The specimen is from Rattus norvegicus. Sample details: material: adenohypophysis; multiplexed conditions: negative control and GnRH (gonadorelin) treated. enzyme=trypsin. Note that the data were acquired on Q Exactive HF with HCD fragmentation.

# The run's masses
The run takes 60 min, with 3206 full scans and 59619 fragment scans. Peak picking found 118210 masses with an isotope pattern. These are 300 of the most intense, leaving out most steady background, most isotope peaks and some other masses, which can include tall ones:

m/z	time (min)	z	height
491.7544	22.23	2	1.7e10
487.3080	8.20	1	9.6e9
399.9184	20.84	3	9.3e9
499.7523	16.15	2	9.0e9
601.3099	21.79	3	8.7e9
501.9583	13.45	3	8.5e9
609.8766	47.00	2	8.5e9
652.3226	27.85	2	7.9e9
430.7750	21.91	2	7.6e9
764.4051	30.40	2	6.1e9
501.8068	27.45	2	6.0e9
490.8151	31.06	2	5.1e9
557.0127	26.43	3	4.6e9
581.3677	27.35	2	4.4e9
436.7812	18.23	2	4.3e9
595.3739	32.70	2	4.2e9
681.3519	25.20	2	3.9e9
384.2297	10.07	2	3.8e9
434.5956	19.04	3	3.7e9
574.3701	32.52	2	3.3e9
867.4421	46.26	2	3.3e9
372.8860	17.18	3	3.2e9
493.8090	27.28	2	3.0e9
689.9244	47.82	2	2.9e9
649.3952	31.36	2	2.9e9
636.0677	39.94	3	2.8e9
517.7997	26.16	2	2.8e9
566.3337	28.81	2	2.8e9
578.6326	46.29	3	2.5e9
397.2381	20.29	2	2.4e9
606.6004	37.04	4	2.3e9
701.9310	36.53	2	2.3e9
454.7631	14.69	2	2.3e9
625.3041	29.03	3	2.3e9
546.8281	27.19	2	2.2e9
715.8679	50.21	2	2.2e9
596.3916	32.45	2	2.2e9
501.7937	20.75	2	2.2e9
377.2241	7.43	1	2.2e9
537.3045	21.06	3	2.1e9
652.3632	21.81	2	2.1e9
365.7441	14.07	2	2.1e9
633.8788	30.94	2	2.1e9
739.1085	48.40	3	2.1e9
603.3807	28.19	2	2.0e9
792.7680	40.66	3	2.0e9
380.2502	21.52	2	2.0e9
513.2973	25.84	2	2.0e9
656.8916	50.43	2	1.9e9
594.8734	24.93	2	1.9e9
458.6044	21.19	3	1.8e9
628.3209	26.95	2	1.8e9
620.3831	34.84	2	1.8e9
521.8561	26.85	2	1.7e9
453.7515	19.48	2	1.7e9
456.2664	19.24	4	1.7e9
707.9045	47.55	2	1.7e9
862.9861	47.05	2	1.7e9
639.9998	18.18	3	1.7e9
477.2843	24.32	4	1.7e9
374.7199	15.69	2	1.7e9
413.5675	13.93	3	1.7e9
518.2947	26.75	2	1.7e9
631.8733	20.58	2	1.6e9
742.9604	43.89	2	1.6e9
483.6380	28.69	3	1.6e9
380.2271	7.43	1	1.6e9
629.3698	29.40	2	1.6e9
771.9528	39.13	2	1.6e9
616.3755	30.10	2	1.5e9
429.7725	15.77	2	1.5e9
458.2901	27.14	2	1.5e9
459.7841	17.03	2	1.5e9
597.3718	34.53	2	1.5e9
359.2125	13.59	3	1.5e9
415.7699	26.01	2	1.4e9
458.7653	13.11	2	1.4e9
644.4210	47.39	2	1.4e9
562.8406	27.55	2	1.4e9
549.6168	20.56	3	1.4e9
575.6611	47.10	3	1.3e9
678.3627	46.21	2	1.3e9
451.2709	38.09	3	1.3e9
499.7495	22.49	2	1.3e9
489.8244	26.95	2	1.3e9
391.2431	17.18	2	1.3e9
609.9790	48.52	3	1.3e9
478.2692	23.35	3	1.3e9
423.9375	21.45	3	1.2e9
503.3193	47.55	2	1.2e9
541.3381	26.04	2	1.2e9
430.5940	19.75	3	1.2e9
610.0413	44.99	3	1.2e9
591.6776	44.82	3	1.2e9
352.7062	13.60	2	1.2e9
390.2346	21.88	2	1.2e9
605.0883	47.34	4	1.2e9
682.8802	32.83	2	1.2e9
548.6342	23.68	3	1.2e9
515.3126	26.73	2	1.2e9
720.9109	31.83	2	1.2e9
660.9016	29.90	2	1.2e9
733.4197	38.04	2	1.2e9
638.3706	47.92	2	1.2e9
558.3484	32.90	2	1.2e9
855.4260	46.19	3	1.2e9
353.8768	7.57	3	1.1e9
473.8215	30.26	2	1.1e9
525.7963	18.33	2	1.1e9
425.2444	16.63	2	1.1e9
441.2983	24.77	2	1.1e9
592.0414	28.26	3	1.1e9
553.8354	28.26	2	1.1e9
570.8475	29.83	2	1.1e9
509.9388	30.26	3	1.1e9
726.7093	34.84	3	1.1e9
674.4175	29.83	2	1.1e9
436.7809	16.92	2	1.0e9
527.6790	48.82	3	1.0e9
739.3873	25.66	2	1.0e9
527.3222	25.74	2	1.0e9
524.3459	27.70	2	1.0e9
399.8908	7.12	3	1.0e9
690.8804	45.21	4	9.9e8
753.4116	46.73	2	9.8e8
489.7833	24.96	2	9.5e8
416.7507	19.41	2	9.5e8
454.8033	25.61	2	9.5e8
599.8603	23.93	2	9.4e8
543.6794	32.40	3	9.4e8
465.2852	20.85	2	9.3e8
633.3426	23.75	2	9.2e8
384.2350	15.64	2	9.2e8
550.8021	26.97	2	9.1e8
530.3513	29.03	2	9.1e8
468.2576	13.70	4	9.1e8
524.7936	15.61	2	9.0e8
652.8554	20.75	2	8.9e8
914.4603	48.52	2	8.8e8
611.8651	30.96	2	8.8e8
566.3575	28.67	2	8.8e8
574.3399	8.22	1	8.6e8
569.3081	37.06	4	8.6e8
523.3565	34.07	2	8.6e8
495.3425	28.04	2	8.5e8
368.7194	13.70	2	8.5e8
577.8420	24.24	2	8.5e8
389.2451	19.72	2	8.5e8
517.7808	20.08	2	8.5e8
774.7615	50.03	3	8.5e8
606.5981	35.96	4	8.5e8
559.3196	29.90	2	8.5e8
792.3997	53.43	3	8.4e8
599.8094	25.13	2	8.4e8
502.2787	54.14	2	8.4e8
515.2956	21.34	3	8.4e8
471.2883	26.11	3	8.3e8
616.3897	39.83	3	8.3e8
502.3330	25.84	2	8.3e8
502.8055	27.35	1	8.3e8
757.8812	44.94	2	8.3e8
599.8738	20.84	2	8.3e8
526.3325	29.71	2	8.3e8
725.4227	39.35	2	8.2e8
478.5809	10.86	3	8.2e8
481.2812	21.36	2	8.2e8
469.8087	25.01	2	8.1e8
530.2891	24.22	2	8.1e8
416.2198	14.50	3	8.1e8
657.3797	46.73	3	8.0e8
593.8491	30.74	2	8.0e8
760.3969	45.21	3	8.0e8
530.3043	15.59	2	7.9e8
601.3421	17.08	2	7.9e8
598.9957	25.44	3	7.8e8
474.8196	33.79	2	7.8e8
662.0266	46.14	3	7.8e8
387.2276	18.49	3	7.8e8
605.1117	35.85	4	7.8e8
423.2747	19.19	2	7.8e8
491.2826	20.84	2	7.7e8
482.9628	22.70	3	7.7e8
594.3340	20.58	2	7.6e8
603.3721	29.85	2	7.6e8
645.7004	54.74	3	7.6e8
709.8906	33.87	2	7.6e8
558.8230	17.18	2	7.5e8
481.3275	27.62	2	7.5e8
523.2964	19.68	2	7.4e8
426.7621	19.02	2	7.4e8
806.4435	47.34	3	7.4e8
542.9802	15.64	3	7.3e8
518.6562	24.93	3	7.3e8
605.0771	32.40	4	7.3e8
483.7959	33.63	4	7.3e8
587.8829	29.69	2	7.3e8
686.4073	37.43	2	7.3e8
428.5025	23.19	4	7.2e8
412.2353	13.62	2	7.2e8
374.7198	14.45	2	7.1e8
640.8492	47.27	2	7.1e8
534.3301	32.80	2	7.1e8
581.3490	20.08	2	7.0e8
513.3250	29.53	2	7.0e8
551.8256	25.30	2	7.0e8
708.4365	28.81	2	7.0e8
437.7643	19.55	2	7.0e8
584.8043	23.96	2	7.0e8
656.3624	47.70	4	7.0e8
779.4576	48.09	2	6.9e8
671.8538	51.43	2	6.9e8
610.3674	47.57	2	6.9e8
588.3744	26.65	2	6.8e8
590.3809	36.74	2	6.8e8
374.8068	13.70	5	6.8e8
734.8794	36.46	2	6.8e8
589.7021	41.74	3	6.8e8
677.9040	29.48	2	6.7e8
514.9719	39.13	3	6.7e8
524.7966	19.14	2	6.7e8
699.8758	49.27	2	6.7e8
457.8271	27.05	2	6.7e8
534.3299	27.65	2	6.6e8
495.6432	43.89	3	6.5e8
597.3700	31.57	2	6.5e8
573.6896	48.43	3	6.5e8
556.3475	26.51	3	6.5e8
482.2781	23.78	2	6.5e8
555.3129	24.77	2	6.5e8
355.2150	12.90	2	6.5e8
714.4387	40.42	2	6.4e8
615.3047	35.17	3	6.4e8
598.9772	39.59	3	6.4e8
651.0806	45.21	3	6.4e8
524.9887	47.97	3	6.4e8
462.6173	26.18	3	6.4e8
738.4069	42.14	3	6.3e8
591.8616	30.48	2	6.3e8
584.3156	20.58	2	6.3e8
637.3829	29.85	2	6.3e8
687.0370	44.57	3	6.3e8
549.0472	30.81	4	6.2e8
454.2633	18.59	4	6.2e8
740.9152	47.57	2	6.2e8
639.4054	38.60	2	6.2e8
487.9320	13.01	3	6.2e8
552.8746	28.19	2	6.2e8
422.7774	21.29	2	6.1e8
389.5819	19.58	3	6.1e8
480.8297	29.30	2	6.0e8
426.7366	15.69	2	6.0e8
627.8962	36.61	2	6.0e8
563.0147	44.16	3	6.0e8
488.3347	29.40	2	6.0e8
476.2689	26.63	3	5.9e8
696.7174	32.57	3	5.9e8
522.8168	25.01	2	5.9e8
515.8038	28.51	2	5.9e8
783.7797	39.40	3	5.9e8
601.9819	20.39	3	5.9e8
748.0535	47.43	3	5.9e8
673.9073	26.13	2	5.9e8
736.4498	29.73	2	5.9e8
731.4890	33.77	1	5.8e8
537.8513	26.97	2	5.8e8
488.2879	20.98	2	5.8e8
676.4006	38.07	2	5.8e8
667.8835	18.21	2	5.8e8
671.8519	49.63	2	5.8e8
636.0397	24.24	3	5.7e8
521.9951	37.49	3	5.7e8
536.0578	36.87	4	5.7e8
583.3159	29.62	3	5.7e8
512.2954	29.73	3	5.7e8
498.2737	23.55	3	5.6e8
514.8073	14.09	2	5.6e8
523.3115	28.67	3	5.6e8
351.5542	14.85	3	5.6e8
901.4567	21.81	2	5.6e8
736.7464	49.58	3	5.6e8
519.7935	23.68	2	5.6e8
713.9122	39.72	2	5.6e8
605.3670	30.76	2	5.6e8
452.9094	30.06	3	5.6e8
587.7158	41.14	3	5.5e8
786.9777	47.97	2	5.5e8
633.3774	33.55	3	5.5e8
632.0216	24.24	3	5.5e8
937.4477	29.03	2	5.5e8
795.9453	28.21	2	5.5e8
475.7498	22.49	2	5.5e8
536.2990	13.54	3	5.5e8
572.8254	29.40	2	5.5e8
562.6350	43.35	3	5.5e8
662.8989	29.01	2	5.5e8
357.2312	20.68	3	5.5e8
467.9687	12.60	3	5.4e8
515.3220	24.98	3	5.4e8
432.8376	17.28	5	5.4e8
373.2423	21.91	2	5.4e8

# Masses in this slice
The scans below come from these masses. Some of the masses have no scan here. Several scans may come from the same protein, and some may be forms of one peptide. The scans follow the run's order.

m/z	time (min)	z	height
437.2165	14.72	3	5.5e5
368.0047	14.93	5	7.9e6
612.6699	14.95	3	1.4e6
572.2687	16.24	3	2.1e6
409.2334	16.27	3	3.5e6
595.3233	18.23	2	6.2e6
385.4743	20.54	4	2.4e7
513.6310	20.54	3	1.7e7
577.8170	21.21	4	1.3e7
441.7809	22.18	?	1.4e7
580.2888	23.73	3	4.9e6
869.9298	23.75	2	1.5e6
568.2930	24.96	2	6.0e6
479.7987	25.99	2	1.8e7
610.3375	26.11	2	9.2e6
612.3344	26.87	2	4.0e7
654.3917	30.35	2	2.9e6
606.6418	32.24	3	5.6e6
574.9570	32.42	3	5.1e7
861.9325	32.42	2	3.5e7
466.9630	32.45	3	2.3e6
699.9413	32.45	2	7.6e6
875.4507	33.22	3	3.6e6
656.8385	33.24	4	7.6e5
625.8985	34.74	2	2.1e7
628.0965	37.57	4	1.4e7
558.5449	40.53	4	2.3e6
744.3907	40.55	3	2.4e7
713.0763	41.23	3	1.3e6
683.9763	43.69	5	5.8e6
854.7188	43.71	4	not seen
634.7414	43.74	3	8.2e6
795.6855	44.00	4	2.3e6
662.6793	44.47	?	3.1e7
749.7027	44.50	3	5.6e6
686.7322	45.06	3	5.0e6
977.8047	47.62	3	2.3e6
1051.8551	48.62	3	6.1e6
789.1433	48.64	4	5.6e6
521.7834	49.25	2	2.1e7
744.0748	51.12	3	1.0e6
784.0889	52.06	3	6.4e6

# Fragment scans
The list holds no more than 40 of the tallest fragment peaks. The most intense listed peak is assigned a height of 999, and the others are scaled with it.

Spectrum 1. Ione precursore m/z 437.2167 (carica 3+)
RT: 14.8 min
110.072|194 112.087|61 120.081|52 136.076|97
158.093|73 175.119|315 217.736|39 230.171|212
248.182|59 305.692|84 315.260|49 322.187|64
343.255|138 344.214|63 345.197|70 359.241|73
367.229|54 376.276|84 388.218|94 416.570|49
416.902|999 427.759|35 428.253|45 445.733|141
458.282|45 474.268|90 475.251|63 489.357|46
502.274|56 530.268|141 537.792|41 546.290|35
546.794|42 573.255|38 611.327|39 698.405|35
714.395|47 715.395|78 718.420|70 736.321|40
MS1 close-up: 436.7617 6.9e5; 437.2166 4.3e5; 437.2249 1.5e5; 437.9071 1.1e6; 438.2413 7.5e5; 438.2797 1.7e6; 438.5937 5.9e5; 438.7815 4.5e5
Fragment annotation:
175.119: y1 +R
573.255: y4 +TC[+57.0215]H
736.321: y5 +Y
344.214: b1 +[+229.1629]-N
475.251: b2 +M
158.093: y1-NH3
110.072: Imm-H
112.087: Imm-R-NH3
136.076: Imm-Y
230.171: whole tag
Shortlist:
1) [+229.1629]-NMVYTC[+57.0215]HR - 99%

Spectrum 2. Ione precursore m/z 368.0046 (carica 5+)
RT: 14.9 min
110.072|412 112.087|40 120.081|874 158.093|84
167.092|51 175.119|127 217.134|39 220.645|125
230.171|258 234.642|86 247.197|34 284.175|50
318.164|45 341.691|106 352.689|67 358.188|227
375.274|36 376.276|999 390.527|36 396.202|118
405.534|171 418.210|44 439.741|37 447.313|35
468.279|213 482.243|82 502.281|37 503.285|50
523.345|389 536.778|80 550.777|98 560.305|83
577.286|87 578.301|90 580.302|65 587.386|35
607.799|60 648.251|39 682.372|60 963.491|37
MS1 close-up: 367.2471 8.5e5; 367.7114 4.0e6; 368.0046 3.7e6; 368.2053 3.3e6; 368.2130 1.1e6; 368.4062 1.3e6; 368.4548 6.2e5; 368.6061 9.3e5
Fragment annotation:
376.276: y1 +K[+229.1629]
523.345: y2 +F
468.279: b2 +[+229.1629]-TH
234.642: b2++
284.175: b3++ +V
682.372: b4 +D
341.691: b4++
963.491: b7 +SHG
482.243: b7++
550.777: b8++ +H
607.799: b9++ +N
405.534: b9+++
110.072: Imm-H
120.081: Imm-F
230.171: whole tag
Shortlist:
1) [+229.1629]-THVDSHGHNVFK[+229.1629] - 99%

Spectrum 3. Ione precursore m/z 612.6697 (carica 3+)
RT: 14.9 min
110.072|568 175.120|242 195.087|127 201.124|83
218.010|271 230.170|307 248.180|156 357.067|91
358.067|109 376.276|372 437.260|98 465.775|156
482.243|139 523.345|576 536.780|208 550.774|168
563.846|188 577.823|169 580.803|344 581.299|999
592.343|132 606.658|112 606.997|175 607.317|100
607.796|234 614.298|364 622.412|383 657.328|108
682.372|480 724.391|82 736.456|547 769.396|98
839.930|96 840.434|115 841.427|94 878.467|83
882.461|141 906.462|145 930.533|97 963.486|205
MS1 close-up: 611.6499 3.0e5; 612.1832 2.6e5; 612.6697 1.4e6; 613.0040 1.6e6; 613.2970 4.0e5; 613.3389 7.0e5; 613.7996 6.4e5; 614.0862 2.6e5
The same neutral mass as scan 2, at another charge and at about the same time. The peaks in common include that scan's b4, b7, b7++, b8++, b9++, y1 and y2.
Fragment annotation:
376.276: y1 +K[+229.1629]
523.345: y2 +F
622.412: y3 +V
736.456: y4 +N
437.260: y5++ +H
930.533: y6 +G
465.775: y6++
577.823: y8++ +SH
682.372: b4
769.396: b5 +S
906.462: b6 +H
963.486: b7 +G
482.243: b7++
550.774: b8++ +H
607.796: b9++ +N
657.328: b10++ +V
878.467: a6
606.658: prec-H2O+++
606.997: prec-NH3+++
195.087: HG internal
110.072: Imm-H
230.170: whole tag
Shortlist:
1) [+229.1629]-THVDSHGHNVFK[+229.1629] - 99%

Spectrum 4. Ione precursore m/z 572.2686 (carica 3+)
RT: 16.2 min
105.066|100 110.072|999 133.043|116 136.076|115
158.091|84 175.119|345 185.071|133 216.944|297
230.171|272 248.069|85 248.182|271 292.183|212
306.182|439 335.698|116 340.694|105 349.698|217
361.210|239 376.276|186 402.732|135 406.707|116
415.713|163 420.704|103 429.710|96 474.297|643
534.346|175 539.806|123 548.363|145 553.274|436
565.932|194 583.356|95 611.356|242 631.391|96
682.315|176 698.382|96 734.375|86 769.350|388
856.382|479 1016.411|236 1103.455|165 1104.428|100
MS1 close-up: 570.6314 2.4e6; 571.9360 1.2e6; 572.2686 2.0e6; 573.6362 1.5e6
Fragment annotation:
175.119: y1 +R
553.274: y5
682.315: y6 +E
769.350: y7 +S
856.382: y8 +S
1016.411: y9 +C[+57.0215]
1103.455: y10 +S
361.210: b1 +[+229.1629]-M
474.297: b2 +L
611.356: b3 +H
306.182: b3++
698.382: b4 +S
349.698: b4++
429.710: b5++ +C[+57.0215]
158.091: y1-NH3
340.694: b4-H2O++
420.704: b5-H2O++
583.356: a3
565.932: prec-H2O+++
248.069: SC[+57.0215] internal
110.072: Imm-H
133.043: Imm-C(cam)
136.076: Imm-Y
230.171: whole tag
Shortlist:
1) [+229.1629]-MLHSC[+57.0215]SSEGSAYR as its M+1 isotope - 99%

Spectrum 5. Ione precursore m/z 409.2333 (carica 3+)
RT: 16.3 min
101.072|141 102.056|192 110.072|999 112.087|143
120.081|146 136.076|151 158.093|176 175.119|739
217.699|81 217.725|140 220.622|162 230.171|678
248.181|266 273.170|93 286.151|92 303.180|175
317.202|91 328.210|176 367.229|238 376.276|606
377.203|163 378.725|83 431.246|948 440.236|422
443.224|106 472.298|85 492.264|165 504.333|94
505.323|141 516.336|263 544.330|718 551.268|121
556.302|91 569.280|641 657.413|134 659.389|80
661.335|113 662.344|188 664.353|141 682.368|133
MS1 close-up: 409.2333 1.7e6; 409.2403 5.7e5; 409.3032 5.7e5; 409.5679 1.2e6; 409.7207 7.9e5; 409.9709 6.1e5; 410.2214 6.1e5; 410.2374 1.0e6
Fragment annotation:
175.119: y1 +R
303.180: y2 +Q
440.236: y3 +H
220.622: y3++
569.280: y4 +E
682.368: y5 +L
317.202: b1 +[+229.1629]-S
431.246: b2 +N
544.330: b3 +L
657.413: b4 +L
158.093: y1-NH3
286.151: y2-NH3
551.268: y4-H2O
664.353: y5-H2O
516.336: a3
101.072: Imm-Q
102.056: Imm-E
110.072: Imm-H
112.087: Imm-R-NH3
230.171: whole tag
Shortlist:
1) [+229.1629]-SNLLEHQR - 50%
2) [+229.1629]-SNLIEHQR - 50%
I/L variants: identical fragment masses.

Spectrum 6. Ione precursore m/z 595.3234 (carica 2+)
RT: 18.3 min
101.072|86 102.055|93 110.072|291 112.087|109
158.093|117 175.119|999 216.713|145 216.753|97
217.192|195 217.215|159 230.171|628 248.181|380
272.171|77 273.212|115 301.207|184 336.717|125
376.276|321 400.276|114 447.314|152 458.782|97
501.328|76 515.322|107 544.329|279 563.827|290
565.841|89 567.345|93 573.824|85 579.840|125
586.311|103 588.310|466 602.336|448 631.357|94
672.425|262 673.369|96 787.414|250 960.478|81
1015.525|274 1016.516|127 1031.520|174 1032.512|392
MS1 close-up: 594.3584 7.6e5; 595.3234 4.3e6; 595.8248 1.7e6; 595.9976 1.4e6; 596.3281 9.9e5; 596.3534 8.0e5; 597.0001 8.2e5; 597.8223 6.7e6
Fragment annotation:
175.119: y1 +R
588.310: y5
301.207: b1 +[+229.1629]-A
400.276: b2 +V
602.336: b4 +SD
673.369: b5 +A
787.414: b6 +N
1015.525: b8 +LD
158.093: y1-NH3
273.212: a1
586.311: prec-H2O++
112.087: Imm-R-NH3
230.171: whole tag
Shortlist:
1) [+229.1629]-AVSDANLDR - 99%

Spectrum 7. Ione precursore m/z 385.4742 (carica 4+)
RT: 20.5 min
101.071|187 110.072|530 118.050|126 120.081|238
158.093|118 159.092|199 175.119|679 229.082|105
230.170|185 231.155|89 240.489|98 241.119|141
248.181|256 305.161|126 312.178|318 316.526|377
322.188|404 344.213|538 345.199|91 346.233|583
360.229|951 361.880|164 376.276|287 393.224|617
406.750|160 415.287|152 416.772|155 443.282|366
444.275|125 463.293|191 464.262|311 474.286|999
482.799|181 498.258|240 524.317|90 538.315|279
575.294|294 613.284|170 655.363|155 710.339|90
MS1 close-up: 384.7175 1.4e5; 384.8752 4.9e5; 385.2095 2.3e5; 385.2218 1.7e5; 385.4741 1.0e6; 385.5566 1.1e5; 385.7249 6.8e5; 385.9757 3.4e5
Fragment annotation:
175.119: y1 +R
322.188: y2 +F
393.224: y3 +A
464.262: y4 +A
360.229: b4++
240.489: b4+++
416.772: b5++ +L
474.286: b6++ +D
316.526: b6+++
538.315: b7++ +Q
158.093: y1-NH3
305.161: y2-NH3
575.294: y5-NH3
101.071: Imm-Q
110.072: Imm-H
120.081: Imm-F
230.170: whole tag
Shortlist:
1) [+229.1629]-RPVHLDQAAFR - 99%

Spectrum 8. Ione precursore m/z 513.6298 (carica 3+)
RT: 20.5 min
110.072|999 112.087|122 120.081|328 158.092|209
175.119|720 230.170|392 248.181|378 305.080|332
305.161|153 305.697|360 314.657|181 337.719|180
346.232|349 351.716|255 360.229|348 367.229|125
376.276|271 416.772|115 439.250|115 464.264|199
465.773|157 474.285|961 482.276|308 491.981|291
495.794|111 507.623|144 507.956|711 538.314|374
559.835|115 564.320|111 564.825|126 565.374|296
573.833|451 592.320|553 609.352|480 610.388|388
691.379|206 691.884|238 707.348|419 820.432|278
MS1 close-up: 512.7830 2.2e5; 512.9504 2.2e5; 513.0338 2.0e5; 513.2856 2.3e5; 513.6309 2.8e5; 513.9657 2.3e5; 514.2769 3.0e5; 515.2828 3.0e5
The same neutral mass as scan 7, at another charge and at about the same time. The peaks in common include scan 7's b4++, b5++, b6++, b7++, y1 and y4.
Fragment annotation:
175.119: y1 +R
464.264: y4 +AAF
592.320: y5 +Q
707.348: y6 +D
820.432: y7 +L
360.229: b4++
416.772: b5++ +L
474.285: b6++ +D
538.314: b7++ +Q
573.833: b8++ +A
609.352: b9++ +A
158.092: y1-NH3
305.161: y2-NH3
351.716: b4-NH3++
465.773: b6-NH3++
564.825: b8-H2O++
507.623: prec-H2O+++
507.956: prec-NH3+++
110.072: Imm-H
112.087: Imm-R-NH3
120.081: Imm-F
230.170: whole tag
Shortlist:
1) [+229.1629]-RPVHLDQAAFR - 99%

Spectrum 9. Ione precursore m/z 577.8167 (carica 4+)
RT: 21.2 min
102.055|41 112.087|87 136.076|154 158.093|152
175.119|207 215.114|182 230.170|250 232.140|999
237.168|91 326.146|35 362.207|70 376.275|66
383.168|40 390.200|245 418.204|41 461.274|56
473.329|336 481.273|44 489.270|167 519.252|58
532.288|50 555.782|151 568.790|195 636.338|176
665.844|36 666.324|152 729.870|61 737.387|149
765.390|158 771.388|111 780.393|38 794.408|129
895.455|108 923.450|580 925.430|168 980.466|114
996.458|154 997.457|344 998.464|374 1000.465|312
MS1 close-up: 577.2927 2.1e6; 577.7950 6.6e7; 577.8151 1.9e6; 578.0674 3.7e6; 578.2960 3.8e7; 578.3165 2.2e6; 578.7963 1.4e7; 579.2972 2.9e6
Fragment annotation:
376.275: y1 +K[+229.1629]
473.329: y2 +P
237.168: y2++
481.273: b2 +[+229.1629]-HN
665.844: b10++
729.870: b11++ +Q
780.393: b12++ +T
771.388: b12-H2O++
102.055: Imm-E
136.076: Imm-Y
230.170: whole tag
Shortlist:
1) [+229.1629]-HNPTVTGHQEQTYLPK[+229.1629] - 90%
Looks chimeric with: [+229.1629]-C[+57.0215]VFTGEGR (2+, m/z 577.80): y1 175.119, y2 232.140, y4 418.204, b2 489.270, y5 519.252, b3 636.338, y6 666.324, b4 737.387, y7 765.390, b5 794.408, b6 923.450, b7 980.466

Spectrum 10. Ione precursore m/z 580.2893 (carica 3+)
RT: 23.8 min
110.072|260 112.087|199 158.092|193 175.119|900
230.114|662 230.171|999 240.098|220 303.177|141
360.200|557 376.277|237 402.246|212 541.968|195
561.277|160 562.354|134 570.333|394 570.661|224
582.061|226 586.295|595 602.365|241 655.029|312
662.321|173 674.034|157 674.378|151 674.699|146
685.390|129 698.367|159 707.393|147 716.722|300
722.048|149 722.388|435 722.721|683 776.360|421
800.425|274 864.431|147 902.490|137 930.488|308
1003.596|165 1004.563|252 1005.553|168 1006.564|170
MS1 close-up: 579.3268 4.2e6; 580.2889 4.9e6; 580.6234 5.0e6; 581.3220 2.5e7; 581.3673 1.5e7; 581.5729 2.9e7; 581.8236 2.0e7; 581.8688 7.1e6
Fragment annotation:
175.119: y1 +R
303.177: y2 +Q
402.246: y3 +V
602.365: y5 +SL
864.431: y7 +DM[+15.9949]
561.277: b3 +[+229.1629]-DES
662.321: b4 +T
776.360: b5 +N
158.092: y1-NH3
800.425: y7-CH4SO
112.087: Imm-R-NH3
230.171: whole tag
Shortlist:
1) [+229.1629]-DESTNVDM[+15.9949]SLVQR - 99%

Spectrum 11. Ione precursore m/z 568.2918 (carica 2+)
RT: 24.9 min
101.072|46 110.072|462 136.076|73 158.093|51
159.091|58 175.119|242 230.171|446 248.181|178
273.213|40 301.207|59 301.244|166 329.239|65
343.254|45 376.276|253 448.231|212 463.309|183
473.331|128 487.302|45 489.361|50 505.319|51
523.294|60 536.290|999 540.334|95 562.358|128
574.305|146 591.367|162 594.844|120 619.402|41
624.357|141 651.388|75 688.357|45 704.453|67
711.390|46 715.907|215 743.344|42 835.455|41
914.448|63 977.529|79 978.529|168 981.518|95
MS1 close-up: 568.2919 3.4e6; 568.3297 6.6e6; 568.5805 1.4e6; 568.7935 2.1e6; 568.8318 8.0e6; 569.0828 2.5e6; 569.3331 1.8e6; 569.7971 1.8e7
Fragment annotation:
175.119: y1 +R
448.231: y3 +SW
329.239: b1 +[+229.1629]-V
688.357: b4 +M[+15.9949]PD
158.093: y1-NH3
743.344: y6-CH4SO
624.357: b4-CH4SO
711.390: b5-CH4SO
301.244: a1
536.290: prec-CH4SO++
159.091: Imm-W
230.171: whole tag
Shortlist:
1) [+229.1629]-VM[+15.9949]PDSWR - 90%

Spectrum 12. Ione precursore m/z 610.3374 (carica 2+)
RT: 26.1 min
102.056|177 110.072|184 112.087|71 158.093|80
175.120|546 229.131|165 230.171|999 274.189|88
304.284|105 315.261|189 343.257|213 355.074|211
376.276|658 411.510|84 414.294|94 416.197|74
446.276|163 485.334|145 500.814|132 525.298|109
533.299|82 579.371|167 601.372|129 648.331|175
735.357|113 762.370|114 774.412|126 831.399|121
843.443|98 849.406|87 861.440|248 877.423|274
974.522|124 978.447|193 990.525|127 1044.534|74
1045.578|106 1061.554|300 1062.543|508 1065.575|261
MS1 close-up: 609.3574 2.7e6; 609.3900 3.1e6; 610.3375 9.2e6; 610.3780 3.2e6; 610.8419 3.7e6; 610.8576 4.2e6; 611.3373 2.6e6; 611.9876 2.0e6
Fragment annotation:
175.120: y1 +R
446.276: y4 +SLA
735.357: y6 +C[+57.0215]E
877.423: y8 +AA
343.257: b1 +[+229.1629]-L
414.294: b2 +A
485.334: b3 +A
774.412: b5 +C[+57.0215]E
861.440: b6 +S
974.522: b7 +L
1045.578: b8 +A
158.093: y1-NH3
229.131: y2-NH3
843.443: b6-H2O
315.261: a1
102.056: Imm-E
112.087: Imm-R-NH3
230.171: whole tag
Shortlist:
1) [+229.1629]-LAAC[+57.0215]ESLAR - 99%

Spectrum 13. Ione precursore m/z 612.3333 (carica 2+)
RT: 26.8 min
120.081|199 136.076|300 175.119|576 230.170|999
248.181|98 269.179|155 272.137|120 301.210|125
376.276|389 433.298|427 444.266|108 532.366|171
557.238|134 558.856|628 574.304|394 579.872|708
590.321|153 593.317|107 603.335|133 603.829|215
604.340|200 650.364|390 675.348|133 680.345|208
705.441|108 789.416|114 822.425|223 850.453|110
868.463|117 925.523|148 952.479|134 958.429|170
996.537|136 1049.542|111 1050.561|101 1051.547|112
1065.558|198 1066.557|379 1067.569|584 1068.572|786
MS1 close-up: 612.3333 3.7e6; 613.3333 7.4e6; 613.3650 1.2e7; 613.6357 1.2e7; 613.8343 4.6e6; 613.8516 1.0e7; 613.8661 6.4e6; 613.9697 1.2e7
Fragment annotation:
175.119: y1 +R
650.364: y5
574.304: b4
675.348: b5 +T
822.425: b6 +F
1049.542: b8 +LN
272.137: y2-NH3
603.335: prec-H2O++
603.829: prec-NH3++
120.081: Imm-F
230.170: whole tag
Shortlist:
1) [+229.1629]-GTADTFLNR - 99%

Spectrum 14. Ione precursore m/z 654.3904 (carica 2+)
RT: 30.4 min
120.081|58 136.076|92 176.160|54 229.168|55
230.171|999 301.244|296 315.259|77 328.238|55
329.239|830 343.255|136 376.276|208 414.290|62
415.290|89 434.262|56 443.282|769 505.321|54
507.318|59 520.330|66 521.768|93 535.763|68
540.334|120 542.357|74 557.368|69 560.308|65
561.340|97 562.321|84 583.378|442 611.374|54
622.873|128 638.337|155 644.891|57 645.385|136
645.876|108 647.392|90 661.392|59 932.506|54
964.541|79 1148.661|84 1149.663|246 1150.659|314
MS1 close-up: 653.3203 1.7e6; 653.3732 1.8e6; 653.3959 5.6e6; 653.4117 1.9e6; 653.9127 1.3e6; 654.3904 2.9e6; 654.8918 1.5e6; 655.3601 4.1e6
Fragment annotation:
376.276: y1 +K[+229.1629]
505.321: y2 +E
647.392: y4 +AA
434.262: b2 +[+229.1629]-GF
562.321: b3 +Q
661.392: b4 +V
932.506: b7 +AAE
645.385: prec-H2O++
645.876: prec-NH3++
120.081: Imm-F
230.171: whole tag
Shortlist:
1) [+229.1629]-GFQVAAEK[+229.1629] - 90%

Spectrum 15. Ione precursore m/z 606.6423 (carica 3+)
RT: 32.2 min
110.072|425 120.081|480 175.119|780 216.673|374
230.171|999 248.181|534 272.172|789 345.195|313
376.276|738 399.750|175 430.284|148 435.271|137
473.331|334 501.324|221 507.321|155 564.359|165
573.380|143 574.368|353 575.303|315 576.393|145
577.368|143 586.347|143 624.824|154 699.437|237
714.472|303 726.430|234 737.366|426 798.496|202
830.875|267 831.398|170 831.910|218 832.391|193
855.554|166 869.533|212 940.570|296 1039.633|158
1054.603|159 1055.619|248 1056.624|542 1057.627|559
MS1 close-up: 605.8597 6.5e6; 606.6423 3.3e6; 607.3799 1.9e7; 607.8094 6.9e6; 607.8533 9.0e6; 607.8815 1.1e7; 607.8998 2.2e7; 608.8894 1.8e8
Fragment annotation: none
Shortlist: none found

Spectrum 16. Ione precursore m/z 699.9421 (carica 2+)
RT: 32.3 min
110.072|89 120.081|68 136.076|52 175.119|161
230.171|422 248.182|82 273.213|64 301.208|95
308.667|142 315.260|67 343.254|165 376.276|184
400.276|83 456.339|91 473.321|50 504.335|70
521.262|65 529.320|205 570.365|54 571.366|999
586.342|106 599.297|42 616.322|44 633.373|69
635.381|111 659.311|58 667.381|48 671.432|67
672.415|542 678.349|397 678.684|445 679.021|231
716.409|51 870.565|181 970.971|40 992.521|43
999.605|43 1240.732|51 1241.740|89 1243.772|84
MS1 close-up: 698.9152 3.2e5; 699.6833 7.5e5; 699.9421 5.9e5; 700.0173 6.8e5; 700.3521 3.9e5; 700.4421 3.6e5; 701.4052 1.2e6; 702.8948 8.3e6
Fragment annotation:
376.276: y1 +K[+229.1629]
504.335: y2 +Q
870.565: y6
999.605: y7 +E
301.208: b1 +[+229.1629]-A
400.276: b2 +V
529.320: b3 +E
273.213: a1
230.171: whole tag
Shortlist:
1) [+229.1629]-AVEPGLVQK[+229.1629] - 98%

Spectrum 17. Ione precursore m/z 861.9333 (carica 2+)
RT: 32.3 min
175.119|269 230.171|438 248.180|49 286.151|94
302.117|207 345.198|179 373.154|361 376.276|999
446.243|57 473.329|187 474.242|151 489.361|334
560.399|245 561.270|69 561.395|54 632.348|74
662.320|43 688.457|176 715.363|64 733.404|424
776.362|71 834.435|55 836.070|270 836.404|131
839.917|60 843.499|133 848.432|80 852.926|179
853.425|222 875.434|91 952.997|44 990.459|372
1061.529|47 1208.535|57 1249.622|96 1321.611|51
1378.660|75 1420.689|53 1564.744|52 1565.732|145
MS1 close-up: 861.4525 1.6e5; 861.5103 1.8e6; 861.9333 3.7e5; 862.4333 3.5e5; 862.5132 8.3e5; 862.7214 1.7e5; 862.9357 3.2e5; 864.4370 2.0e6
Relative to scan 10, the neutral mass is about 15.99 Da lighter. The peaks in common include scan 10's b3, b4, b5 and y1. Moved by the same mass: that scan's y7 to 848.432.
Fragment annotation:
175.119: y1 +R
733.404: y6
848.432: y7 +D
1249.622: y11
1378.660: y12 +E
345.198: b1 +[+229.1629]-D
474.242: b2 +E
561.270: b3 +S
662.320: b4 +T
776.362: b5 +N
875.434: b6 +V
990.459: b7 +D
1208.535: b9 +MS
1321.611: b10 +L
1420.689: b11 +V
286.151: y2-NH3
446.243: a2
852.926: prec-H2O++
853.425: prec-NH3++
230.171: whole tag
Shortlist:
1) [+229.1629]-DESTNVDMSLVQR - 99%

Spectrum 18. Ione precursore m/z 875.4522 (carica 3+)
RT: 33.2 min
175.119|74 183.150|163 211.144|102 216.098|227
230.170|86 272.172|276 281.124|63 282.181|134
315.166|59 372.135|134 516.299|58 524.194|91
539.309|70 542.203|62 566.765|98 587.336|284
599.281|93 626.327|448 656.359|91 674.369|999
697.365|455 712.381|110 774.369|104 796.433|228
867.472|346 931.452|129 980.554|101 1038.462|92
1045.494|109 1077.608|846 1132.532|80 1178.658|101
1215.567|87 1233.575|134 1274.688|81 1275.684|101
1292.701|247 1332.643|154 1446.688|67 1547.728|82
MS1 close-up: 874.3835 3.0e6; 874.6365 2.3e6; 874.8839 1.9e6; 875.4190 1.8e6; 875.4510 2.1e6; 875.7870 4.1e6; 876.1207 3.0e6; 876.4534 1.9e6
Fragment annotation:
175.119: y1 +R
272.172: y2 +P
626.327: y5 +PQE
697.365: y6 +A
796.433: y7 +V
867.472: y8 +A
980.554: y9 +I
1077.608: y10 +P
539.309: y10++
1178.658: y11 +T
1292.701: y12 +N
516.299: b3 +[+229.1629]-ANT
587.336: b4 +A
674.369: b5 +S
931.452: b7 +PC[+57.0215]
1045.494: b8 +N
1132.532: b9 +S
1233.575: b10 +T
1332.643: b11 +V
1446.688: b12 +N
1547.728: b13 +T
1274.688: y12-H2O
656.359: b5-H2O
1215.567: b10-H2O
183.150: PI-CO internal
211.144: PI internal
216.098: NT internal
282.181: PIA internal
315.166: TVN internal
372.135: PC[+57.0215]N internal
230.170: whole tag
1275.684: y12-H2O 13C
Shortlist:
1) [+229.1629]-ANTASPC[+57.0215]NSTVNTPIAVAPQEPR - 99%

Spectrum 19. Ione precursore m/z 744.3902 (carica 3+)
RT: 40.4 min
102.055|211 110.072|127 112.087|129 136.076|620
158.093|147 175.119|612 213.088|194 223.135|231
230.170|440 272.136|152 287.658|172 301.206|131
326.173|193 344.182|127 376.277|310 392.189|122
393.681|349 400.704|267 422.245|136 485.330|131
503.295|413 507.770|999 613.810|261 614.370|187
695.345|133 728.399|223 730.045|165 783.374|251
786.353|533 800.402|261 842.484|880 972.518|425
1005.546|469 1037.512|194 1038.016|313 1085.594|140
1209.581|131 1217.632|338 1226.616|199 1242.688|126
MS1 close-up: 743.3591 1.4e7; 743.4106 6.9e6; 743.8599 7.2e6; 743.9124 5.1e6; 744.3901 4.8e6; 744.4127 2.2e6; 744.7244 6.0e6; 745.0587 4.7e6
Fragment annotation:
175.119: y1 +R
223.135: y3++ +NR
287.658: y4++ +E
800.402: y6 +PE
400.704: y6++
507.770: y8++ +LT
1226.616: y10 +PD
613.810: y10++
695.345: y11++ +Y
301.206: b1 +[+229.1629]-A
485.330: b3 +AL
614.370: b4 +E
842.484: b6 +EV
1005.546: b7 +Y
1217.632: b9 +PD
158.093: y1-NH3
783.374: y6-NH3
392.189: y6-NH3++
1209.581: y10-NH3
213.088: PD internal
326.173: PDL internal
102.055: Imm-E
112.087: Imm-R-NH3
136.076: Imm-Y
230.170: whole tag
Shortlist:
1) [+229.1629]-AALEEVYPDLTPEENRR - 99%

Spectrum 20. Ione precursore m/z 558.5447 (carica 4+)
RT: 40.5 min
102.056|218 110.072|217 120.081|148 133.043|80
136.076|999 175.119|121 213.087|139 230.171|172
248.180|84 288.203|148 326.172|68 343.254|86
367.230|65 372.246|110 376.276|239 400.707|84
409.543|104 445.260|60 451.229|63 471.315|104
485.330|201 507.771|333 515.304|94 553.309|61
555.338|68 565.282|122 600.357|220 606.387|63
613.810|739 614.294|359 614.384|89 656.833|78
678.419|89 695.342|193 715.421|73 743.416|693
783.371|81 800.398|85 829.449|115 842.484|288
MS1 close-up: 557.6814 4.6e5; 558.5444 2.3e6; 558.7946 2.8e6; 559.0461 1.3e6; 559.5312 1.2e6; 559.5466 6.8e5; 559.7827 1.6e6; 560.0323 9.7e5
Same neutral mass as scan 19, in a different charge state and at about the same time. The peaks in common include that scan's b3, b6, y1, y6, y6++, y8++, y10++ and y11++.
Fragment annotation:
175.119: y1 +R
445.260: y3 +NR
800.398: y6 +PEE
400.707: y6++
451.229: y7++ +T
507.771: y8++ +L
565.282: y9++ +D
613.810: y10++ +P
409.543: y10+++
695.342: y11++ +Y
372.246: b2 +[+229.1629]-AA
485.330: b3 +L
743.416: b5 +EE
842.484: b6 +V
783.371: y6-NH3
715.421: a5
213.087: PD internal
326.172: PDL internal
102.056: Imm-E
136.076: Imm-Y
230.171: whole tag
Shortlist:
1) [+229.1629]-AALEEVYPDLTPEENRR - 99%

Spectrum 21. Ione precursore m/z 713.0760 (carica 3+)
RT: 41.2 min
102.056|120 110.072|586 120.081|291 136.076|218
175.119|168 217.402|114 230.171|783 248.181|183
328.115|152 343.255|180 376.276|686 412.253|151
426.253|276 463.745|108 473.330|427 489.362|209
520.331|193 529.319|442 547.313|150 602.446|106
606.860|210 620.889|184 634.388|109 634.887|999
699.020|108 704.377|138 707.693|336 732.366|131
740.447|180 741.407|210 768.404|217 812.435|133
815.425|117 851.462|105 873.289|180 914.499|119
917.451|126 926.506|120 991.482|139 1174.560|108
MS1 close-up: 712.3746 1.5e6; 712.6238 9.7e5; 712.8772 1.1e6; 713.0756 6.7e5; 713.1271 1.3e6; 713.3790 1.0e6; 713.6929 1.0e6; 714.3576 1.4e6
Fragment annotation:
376.276: y1 +K[+229.1629]
489.362: y2 +I
602.446: y3 +L
606.860: y9++
343.255: b1 +[+229.1629]-L
740.447: b4 +LM[+15.9949]H
768.404: b12++
851.462: b5-NH3
102.056: Imm-E
110.072: Imm-H
230.171: whole tag
Shortlist:
1) [+229.1629]-LLM[+15.9949]HQGPPDTAELIK[+229.1629] - 70%

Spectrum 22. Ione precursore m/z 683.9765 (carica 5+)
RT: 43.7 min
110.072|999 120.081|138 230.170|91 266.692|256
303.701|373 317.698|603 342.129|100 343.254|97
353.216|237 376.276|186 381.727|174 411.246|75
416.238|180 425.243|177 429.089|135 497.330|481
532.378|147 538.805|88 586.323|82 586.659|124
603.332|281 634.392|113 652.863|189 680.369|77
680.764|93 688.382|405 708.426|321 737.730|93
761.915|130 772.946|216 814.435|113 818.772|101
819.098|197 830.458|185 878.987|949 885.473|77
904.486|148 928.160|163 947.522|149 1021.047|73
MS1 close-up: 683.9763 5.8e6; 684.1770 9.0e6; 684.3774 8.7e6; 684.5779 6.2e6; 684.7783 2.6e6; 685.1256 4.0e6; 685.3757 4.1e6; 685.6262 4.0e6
Fragment annotation:
532.378: y2 +K[+229.1629]R
266.692: y2++
708.426: y11++
772.946: y12++ +E
947.522: y15++ +HPD
1021.047: y16++ +F
818.772: y20+++
885.473: y22+++ +SI
904.486: y23+++ +G
928.160: y24+++ +A
343.254: b1 +[+229.1629]-L
497.330: b3 +PG
634.392: b4 +H
317.698: b4++
353.216: b5++ +A
381.727: b6++ +G
425.243: b7++ +S
538.805: b9++ +IN
603.332: b10++ +E
652.863: b11++ +V
688.382: b12++ +A
761.915: b13++ +F
586.323: b15+++ +HP
737.730: b19+++
416.238: b7-H2O++
680.369: prec-H2O^5
342.129: PDE internal
110.072: Imm-H
120.081: Imm-F
230.170: whole tag
586.659: b15+++ 13C
Shortlist:
1) [+229.1629]-LPGHAGSINEVAFHPDEPIILSASSDK[+229.1629]R - 99%

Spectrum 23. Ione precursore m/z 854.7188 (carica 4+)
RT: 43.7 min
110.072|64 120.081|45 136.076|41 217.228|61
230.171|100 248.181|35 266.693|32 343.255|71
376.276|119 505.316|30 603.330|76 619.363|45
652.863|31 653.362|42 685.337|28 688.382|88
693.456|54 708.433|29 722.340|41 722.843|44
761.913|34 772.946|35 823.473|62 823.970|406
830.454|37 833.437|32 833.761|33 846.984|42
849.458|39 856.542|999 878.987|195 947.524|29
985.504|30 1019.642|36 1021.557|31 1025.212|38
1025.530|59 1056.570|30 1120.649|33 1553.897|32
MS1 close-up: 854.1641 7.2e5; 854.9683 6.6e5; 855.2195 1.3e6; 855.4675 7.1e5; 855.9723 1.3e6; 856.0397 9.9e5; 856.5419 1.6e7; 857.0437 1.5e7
Same neutral mass as scan 22, at another charge and at about the same time. The peaks in common include scan 22's b10++, b11++, b12++, b13++, y2++, y11++, y12++ and y15++.
Fragment annotation:
266.693: y2++ +K[+229.1629]R
708.433: y11++
772.946: y12++ +E
947.524: y15++ +HPD
1056.570: y17++ +AF
1025.212: y27+++
343.255: b1 +[+229.1629]-L
603.330: b10++
652.863: b11++ +V
688.382: b12++ +A
761.913: b13++ +F
830.454: b14++ +H
878.987: b15++ +P
110.072: Imm-H
120.081: Imm-F
230.171: whole tag
653.362: b11++ 13C
Shortlist:
1) [+229.1629]-LPGHAGSINEVAFHPDEPIILSASSDK[+229.1629]R - 90%

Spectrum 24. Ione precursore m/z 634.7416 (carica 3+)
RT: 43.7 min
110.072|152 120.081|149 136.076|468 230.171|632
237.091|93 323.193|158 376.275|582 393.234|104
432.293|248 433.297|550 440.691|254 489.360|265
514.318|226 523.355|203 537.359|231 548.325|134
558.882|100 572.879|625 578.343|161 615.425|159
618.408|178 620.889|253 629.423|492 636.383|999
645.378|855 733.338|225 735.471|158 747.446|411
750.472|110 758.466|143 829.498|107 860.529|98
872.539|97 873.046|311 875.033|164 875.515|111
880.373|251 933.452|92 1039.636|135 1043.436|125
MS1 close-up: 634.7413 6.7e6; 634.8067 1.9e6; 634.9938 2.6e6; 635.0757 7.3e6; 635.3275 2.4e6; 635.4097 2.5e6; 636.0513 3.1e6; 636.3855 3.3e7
Fragment annotation:
376.275: y1 +K[+229.1629]
433.297: y2 +G
548.325: y3 +D
645.378: y4 +P
323.193: y4++
758.466: y5 +L
829.498: y6 +A
1039.636: y8 +PI
393.234: b1 +[+229.1629]-Y
432.293: b3++ +IK[+229.1629]
537.359: b5++ +PI
572.879: b6++ +A
629.423: b7++ +L
136.076: Imm-Y
230.171: whole tag
Shortlist:
1) [+229.1629]-YIK[+229.1629]PIALPDGK[+229.1629] - 99%

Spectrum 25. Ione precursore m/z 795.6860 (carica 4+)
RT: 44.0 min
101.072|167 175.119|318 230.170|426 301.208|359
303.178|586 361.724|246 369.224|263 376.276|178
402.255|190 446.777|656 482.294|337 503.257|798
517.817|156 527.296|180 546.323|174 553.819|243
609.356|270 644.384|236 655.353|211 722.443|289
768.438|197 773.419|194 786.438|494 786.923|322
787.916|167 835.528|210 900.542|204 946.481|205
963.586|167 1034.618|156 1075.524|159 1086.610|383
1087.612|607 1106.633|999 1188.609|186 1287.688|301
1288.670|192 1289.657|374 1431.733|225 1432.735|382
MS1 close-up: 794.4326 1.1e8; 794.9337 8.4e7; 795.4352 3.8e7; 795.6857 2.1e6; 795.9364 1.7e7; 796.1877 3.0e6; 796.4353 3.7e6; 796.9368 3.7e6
Fragment annotation:
175.119: y1 +R
369.224: y3 +PP
527.296: y5 +TG
655.353: y6 +Q
768.438: y7 +L
1106.633: y11
553.819: y11++
609.356: b3 +[+229.1629]-HEL
722.443: b4 +L
361.724: b4++
835.528: b5 +L
446.777: b6++ +G
963.586: b7 +A
482.294: b7++
1034.618: b8 +A
517.817: b8++
546.323: b9++ +G
101.072: Imm-Q
230.170: whole tag
Shortlist:
1) [+229.1629]-HELLLGAAGSGPGAGQQQATPGALLQTGPPR - 90%

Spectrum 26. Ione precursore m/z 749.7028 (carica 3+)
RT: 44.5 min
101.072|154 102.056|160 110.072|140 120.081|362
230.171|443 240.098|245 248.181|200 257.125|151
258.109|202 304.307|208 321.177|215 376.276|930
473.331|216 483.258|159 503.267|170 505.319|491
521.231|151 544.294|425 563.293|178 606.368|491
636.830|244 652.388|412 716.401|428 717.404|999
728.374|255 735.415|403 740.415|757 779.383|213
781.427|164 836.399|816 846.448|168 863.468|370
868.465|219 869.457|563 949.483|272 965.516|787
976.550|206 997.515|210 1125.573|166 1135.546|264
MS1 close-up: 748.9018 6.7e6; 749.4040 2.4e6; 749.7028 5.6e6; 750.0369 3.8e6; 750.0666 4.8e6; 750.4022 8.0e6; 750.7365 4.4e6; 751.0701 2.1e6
Fragment annotation:
376.276: y1 +K[+229.1629]
505.319: y2 +E
652.388: y3 +F
781.427: y4 +E
868.465: y5 +S
965.516: y6 +P
483.258: y6++
503.267: b3 +[+229.1629]-ASD
779.383: b5 +FE
836.399: b6 +G
949.483: b7 +I
1135.546: b9 +AD
728.374: prec-CH4SO+++
102.056: Imm-E
120.081: Imm-F
230.171: whole tag
Shortlist:
1) [+229.1629]-ASDFEGIADM[+15.9949]PSEFEK[+229.1629] - 99%

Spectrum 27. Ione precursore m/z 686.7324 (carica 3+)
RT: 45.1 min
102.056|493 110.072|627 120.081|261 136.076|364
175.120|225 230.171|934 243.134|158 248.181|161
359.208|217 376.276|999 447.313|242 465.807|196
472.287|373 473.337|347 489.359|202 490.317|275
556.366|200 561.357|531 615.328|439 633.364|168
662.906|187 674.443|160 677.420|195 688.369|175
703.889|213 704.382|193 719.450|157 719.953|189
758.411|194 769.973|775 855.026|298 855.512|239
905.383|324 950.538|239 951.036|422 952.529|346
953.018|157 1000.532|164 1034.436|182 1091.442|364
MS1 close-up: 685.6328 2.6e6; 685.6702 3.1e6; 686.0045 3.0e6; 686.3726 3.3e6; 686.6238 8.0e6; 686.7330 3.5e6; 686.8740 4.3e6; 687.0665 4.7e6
Fragment annotation:
376.276: y1 +K[+229.1629]
489.359: y2 +L
465.807: b4++
703.889: b8++
102.056: Imm-E
136.076: Imm-Y
230.171: whole tag
Shortlist:
1) [+229.1629]-TK[+229.1629]LESMEEYLK[+229.1629] - 90%

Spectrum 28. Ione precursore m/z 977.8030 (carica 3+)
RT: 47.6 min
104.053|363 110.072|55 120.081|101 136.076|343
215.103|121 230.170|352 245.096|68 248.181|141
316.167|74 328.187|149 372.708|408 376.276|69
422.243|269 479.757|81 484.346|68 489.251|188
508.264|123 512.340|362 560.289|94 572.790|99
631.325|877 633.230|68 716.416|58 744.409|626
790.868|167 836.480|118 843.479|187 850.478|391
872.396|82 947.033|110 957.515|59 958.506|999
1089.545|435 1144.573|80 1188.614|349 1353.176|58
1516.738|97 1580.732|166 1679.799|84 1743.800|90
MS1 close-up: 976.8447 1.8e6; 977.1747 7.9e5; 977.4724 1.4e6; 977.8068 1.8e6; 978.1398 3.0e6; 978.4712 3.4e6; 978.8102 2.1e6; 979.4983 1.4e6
Fragment annotation: none
Shortlist: none found

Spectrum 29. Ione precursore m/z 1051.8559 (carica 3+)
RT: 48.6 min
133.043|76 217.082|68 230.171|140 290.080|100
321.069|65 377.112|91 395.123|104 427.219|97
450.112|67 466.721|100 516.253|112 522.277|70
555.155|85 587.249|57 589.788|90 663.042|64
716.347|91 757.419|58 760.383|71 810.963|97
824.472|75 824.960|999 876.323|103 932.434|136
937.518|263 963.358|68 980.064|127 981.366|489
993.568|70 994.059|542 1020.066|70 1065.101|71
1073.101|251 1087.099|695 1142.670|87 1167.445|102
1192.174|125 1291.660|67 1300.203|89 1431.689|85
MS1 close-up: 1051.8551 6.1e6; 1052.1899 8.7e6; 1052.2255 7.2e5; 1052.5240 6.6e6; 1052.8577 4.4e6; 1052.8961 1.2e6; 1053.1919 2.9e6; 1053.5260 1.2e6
Fragment annotation:
395.123: y3 +C[+57.0215]ES
555.155: y4 +C[+57.0215]
981.366: y8
1167.445: y9 +W
522.277: b2 +[+229.1629]-YE
760.383: b4 +TH
932.434: b6 +GD
466.721: b6++
516.253: b7++ +V
589.788: b8++ +F
1291.660: b9 +I
824.960: b10++ +K[+229.1629]
937.518: b12++ +PQ
994.059: b13++ +L
1087.099: b14++ +W
1192.174: b16++ +PL
1300.203: b18++ +TD
217.082: y2-H2O
377.112: y3-H2O
963.358: y8-H2O
290.080: C[+57.0215]E internal
321.069: C[+57.0215]C[+57.0215] internal
427.219: PLTD internal
450.112: C[+57.0215]C[+57.0215]E internal
587.249: PLTDC[+57.0215] internal
133.043: Imm-C(cam)
230.171: whole tag
Shortlist:
1) [+229.1629]-YETHGDVFIK[+229.1629]PQLWPLTDC[+57.0215]C[+57.0215]ES - 99%

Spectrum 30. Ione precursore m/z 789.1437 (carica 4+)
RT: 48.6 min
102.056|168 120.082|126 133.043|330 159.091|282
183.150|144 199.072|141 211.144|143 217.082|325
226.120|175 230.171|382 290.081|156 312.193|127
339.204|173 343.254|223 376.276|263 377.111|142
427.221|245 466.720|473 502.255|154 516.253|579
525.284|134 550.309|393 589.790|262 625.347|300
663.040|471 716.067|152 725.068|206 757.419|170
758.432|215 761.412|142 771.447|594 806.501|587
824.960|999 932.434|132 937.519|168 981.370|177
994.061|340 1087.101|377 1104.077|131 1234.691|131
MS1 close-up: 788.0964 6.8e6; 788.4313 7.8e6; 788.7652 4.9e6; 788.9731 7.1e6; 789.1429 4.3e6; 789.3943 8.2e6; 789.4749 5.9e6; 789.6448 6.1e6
Same neutral mass as scan 29, at another charge and at about the same time. Shared peaks include that scan's b6++, b7++, b8++, b10++, b12++, b13++, b14++ and y8.
Fragment annotation:
981.370: y8
932.434: b6
466.720: b6++
516.253: b7++ +V
589.790: b8++ +F
824.960: b10++ +IK[+229.1629]
550.309: b10+++
937.519: b12++ +PQ
625.347: b12+++
994.061: b13++ +L
663.040: b13+++
1087.101: b14++ +W
725.068: b14+++
757.419: b15+++ +P
217.082: y2-H2O
377.111: y3-H2O
183.150: PL-CO internal
211.144: PL internal
226.120: PQ internal
290.081: C[+57.0215]E internal
312.193: PLT internal
339.204: PQL internal
427.221: PLTD internal
525.284: PQLW internal
102.056: Imm-E
120.082: Imm-F
133.043: Imm-C(cam)
159.091: Imm-W
230.171: whole tag
Shortlist:
1) [+229.1629]-YETHGDVFIK[+229.1629]PQLWPLTDC[+57.0215]C[+57.0215]ES - 90%

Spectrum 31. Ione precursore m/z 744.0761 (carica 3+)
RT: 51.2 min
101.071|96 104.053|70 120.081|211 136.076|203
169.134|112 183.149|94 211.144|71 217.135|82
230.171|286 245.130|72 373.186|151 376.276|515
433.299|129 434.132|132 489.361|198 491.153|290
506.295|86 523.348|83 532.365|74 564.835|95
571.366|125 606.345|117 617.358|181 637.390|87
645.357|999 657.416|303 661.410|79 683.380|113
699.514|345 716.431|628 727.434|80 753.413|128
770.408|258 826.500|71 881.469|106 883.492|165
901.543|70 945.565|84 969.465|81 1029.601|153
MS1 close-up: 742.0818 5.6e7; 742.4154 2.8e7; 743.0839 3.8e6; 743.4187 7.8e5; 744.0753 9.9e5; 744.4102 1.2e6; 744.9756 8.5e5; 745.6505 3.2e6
Fragment annotation:
376.276: y1 +K[+229.1629]
489.361: y2 +L
945.565: y6
606.345: b4
753.413: b5 +F
881.469: b6 +Q
101.071: Imm-Q
104.053: Imm-M
120.081: Imm-F
230.171: whole tag
Shortlist:
1) [+229.1629]-GAFTFQGSM[+15.9949]IDMPLLK[+229.1629] - 85%
2) [+229.1629]-GAFTFQGSMIDM[+15.9949]PLLK[+229.1629] - 5%
These differ only in where the modification sits.

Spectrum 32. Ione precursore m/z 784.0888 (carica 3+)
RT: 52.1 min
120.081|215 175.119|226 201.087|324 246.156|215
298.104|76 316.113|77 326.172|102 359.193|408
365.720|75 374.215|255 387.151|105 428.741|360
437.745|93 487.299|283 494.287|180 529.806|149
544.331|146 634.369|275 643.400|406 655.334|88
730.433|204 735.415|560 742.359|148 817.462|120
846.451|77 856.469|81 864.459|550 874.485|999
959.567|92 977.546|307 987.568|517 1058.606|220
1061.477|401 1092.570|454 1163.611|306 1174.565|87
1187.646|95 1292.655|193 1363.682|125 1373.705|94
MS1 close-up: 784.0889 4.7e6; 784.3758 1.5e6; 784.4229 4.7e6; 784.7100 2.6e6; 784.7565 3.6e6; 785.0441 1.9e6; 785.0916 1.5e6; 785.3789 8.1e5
Fragment annotation:
175.119: y1 +R
246.156: y2 +A
374.215: y3 +Q
487.299: y4 +L
634.369: y5 +F
735.415: y6 +T
864.459: y7 +E
977.546: y8 +L
1092.570: y9 +D
1163.611: y10 +A
1292.655: y11 +E
1363.682: y12 +A
544.331: b3 +[+229.1629]-INS
643.400: b4 +V
730.433: b5 +S
817.462: b6 +S
874.485: b7 +G
987.568: b8 +L
1058.606: b9 +A
1187.646: b10 +E
1373.705: b12 +AD
846.451: y7-H2O
856.469: b7-H2O
959.567: a8
201.087: AE internal
298.104: EAD-H2O internal
316.113: EAD internal
387.151: AEAD internal
120.081: Imm-F
Shortlist:
1) [+229.1629]-INSVSSGLAEADLETFLQAR - 99%

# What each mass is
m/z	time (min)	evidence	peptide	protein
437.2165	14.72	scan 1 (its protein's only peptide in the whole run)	[+229.1629]-NMVYTC[+57.0215]HR	Rarg (rests on one peptide)
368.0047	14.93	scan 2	[+229.1629]-THVDSHGHNVFK[+229.1629]	Mcm2
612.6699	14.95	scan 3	[+229.1629]-THVDSHGHNVFK[+229.1629]	Mcm2
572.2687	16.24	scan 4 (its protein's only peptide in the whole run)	[+229.1629]-MLHSC[+57.0215]SSEGSAYR as its M+1 isotope	Hgfac (rests on one peptide)
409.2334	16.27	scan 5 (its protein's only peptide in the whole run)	[+229.1629]-SNLLEHQR (I or L uncertain)	Znf865 (rests on one peptide)
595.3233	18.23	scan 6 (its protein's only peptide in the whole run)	[+229.1629]-AVSDANLDR	Ccdc28a (rests on one peptide)
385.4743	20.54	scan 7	[+229.1629]-RPVHLDQAAFR	Xrn2
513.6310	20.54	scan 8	[+229.1629]-RPVHLDQAAFR	Xrn2
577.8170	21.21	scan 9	[+229.1629]-HNPTVTGHQEQTYLPK[+229.1629]	Larp4
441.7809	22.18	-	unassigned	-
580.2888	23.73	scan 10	[+229.1629]-DESTNVDM[+15.9949]SLVQR	Anxa11
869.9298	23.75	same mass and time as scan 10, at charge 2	[+229.1629]-DESTNVDM[+15.9949]SLVQR	Anxa11
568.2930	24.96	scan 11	[+229.1629]-VM[+15.9949]PDSWR	Abhd16a
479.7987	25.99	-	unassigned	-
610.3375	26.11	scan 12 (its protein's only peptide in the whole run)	[+229.1629]-LAAC[+57.0215]ESLAR	Hgfac (rests on one peptide)
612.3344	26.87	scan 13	[+229.1629]-GTADTFLNR	Abhd16a
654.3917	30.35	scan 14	[+229.1629]-GFQVAAEK[+229.1629]	Ireb2
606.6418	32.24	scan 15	unassigned	-
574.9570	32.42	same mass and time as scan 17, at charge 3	[+229.1629]-DESTNVDMSLVQR	Anxa11
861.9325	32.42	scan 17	[+229.1629]-DESTNVDMSLVQR	Anxa11
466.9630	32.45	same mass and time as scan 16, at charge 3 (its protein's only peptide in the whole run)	[+229.1629]-AVEPGLVQK[+229.1629]	Chpf2 (rests on one peptide)
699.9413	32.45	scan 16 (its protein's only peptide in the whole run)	[+229.1629]-AVEPGLVQK[+229.1629]	Chpf2 (rests on one peptide)
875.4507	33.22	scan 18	[+229.1629]-ANTASPC[+57.0215]NSTVNTPIAVAPQEPR	Larp4
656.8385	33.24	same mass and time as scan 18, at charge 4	[+229.1629]-ANTASPC[+57.0215]NSTVNTPIAVAPQEPR	Larp4
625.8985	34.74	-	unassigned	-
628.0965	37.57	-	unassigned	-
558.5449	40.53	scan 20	[+229.1629]-AALEEVYPDLTPEENRR	Xrn2
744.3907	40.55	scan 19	[+229.1629]-AALEEVYPDLTPEENRR	Xrn2
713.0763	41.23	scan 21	[+229.1629]-LLM[+15.9949]HQGPPDTAELIK[+229.1629] (uncertain)	Kgd4, if the peptide is right
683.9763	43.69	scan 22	[+229.1629]-LPGHAGSINEVAFHPDEPIILSASSDK[+229.1629]R	Snrnp40
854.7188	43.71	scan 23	[+229.1629]-LPGHAGSINEVAFHPDEPIILSASSDK[+229.1629]R	Snrnp40
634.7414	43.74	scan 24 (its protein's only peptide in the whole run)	[+229.1629]-YIK[+229.1629]PIALPDGK[+229.1629]	Dzank1 (rests on one peptide)
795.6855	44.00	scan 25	[+229.1629]-HELLLGAAGSGPGAGQQQATPGALLQTGPPR	Snrnp40
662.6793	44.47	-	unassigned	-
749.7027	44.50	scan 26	[+229.1629]-ASDFEGIADM[+15.9949]PSEFEK[+229.1629]	Xrn2
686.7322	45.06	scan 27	[+229.1629]-TK[+229.1629]LESMEEYLK[+229.1629]	Ireb2
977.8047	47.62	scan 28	unassigned	-
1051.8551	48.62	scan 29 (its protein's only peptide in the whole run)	[+229.1629]-YETHGDVFIK[+229.1629]PQLWPLTDC[+57.0215]C[+57.0215]ES	Crp (rests on one peptide)
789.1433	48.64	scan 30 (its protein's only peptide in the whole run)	[+229.1629]-YETHGDVFIK[+229.1629]PQLWPLTDC[+57.0215]C[+57.0215]ES	Crp (rests on one peptide)
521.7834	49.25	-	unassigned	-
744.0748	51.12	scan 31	[+229.1629]-GAFTFQGSM[+15.9949]IDMPLLK[+229.1629] (site uncertain)	Clybl
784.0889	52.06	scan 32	[+229.1629]-INSVSSGLAEADLETFLQAR	Clybl

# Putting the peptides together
- Scans 4 and 12: 2 peptides of Hepatocyte growth factor activator serine protease (Hgfac, F7ELL4). These scans cover residues 153-165 and 399-407 of its 691 residues.
- Scans 7, 8, 19, 20 and 26: 3 peptides of 5'-3' exoribonuclease (Xrn2, A6K799). These scans cover residues 572-587, 660-676 and 806-816 of its 951 residues.
- Scans 9 and 18: 2 peptides of La ribonucleoprotein 4 (Larp4, A0A8I6ABX4). These scans cover residues 409-424 and 591-613 of its 722 residues.
- Scans 11 and 13: 2 peptides of Phosphatidylserine lipase ABHD16A (Abhd16a, Q6MG55). These scans cover residues 191-199 and 390-396 of its 558 residues.
- Scans 14 and 27: 2 peptides of Iron-responsive element-binding protein 2 (Ireb2, Q62751). These scans cover residues 404-414 and 476-483 of its 963 residues.
- Scans 22, 23 and 25: 2 peptides of U5 small nuclear ribonucleoprotein 40 kDa protein (Snrnp40, D4A944). These scans cover residues 64-94 and 366-393 of its 400 residues.
- Scans 31 and 32: 2 peptides of Citramalyl-CoA lyase, mitochondrial (Clybl, Q5I0K3). These scans cover residues 106-125 and 308-323 of its 338 residues.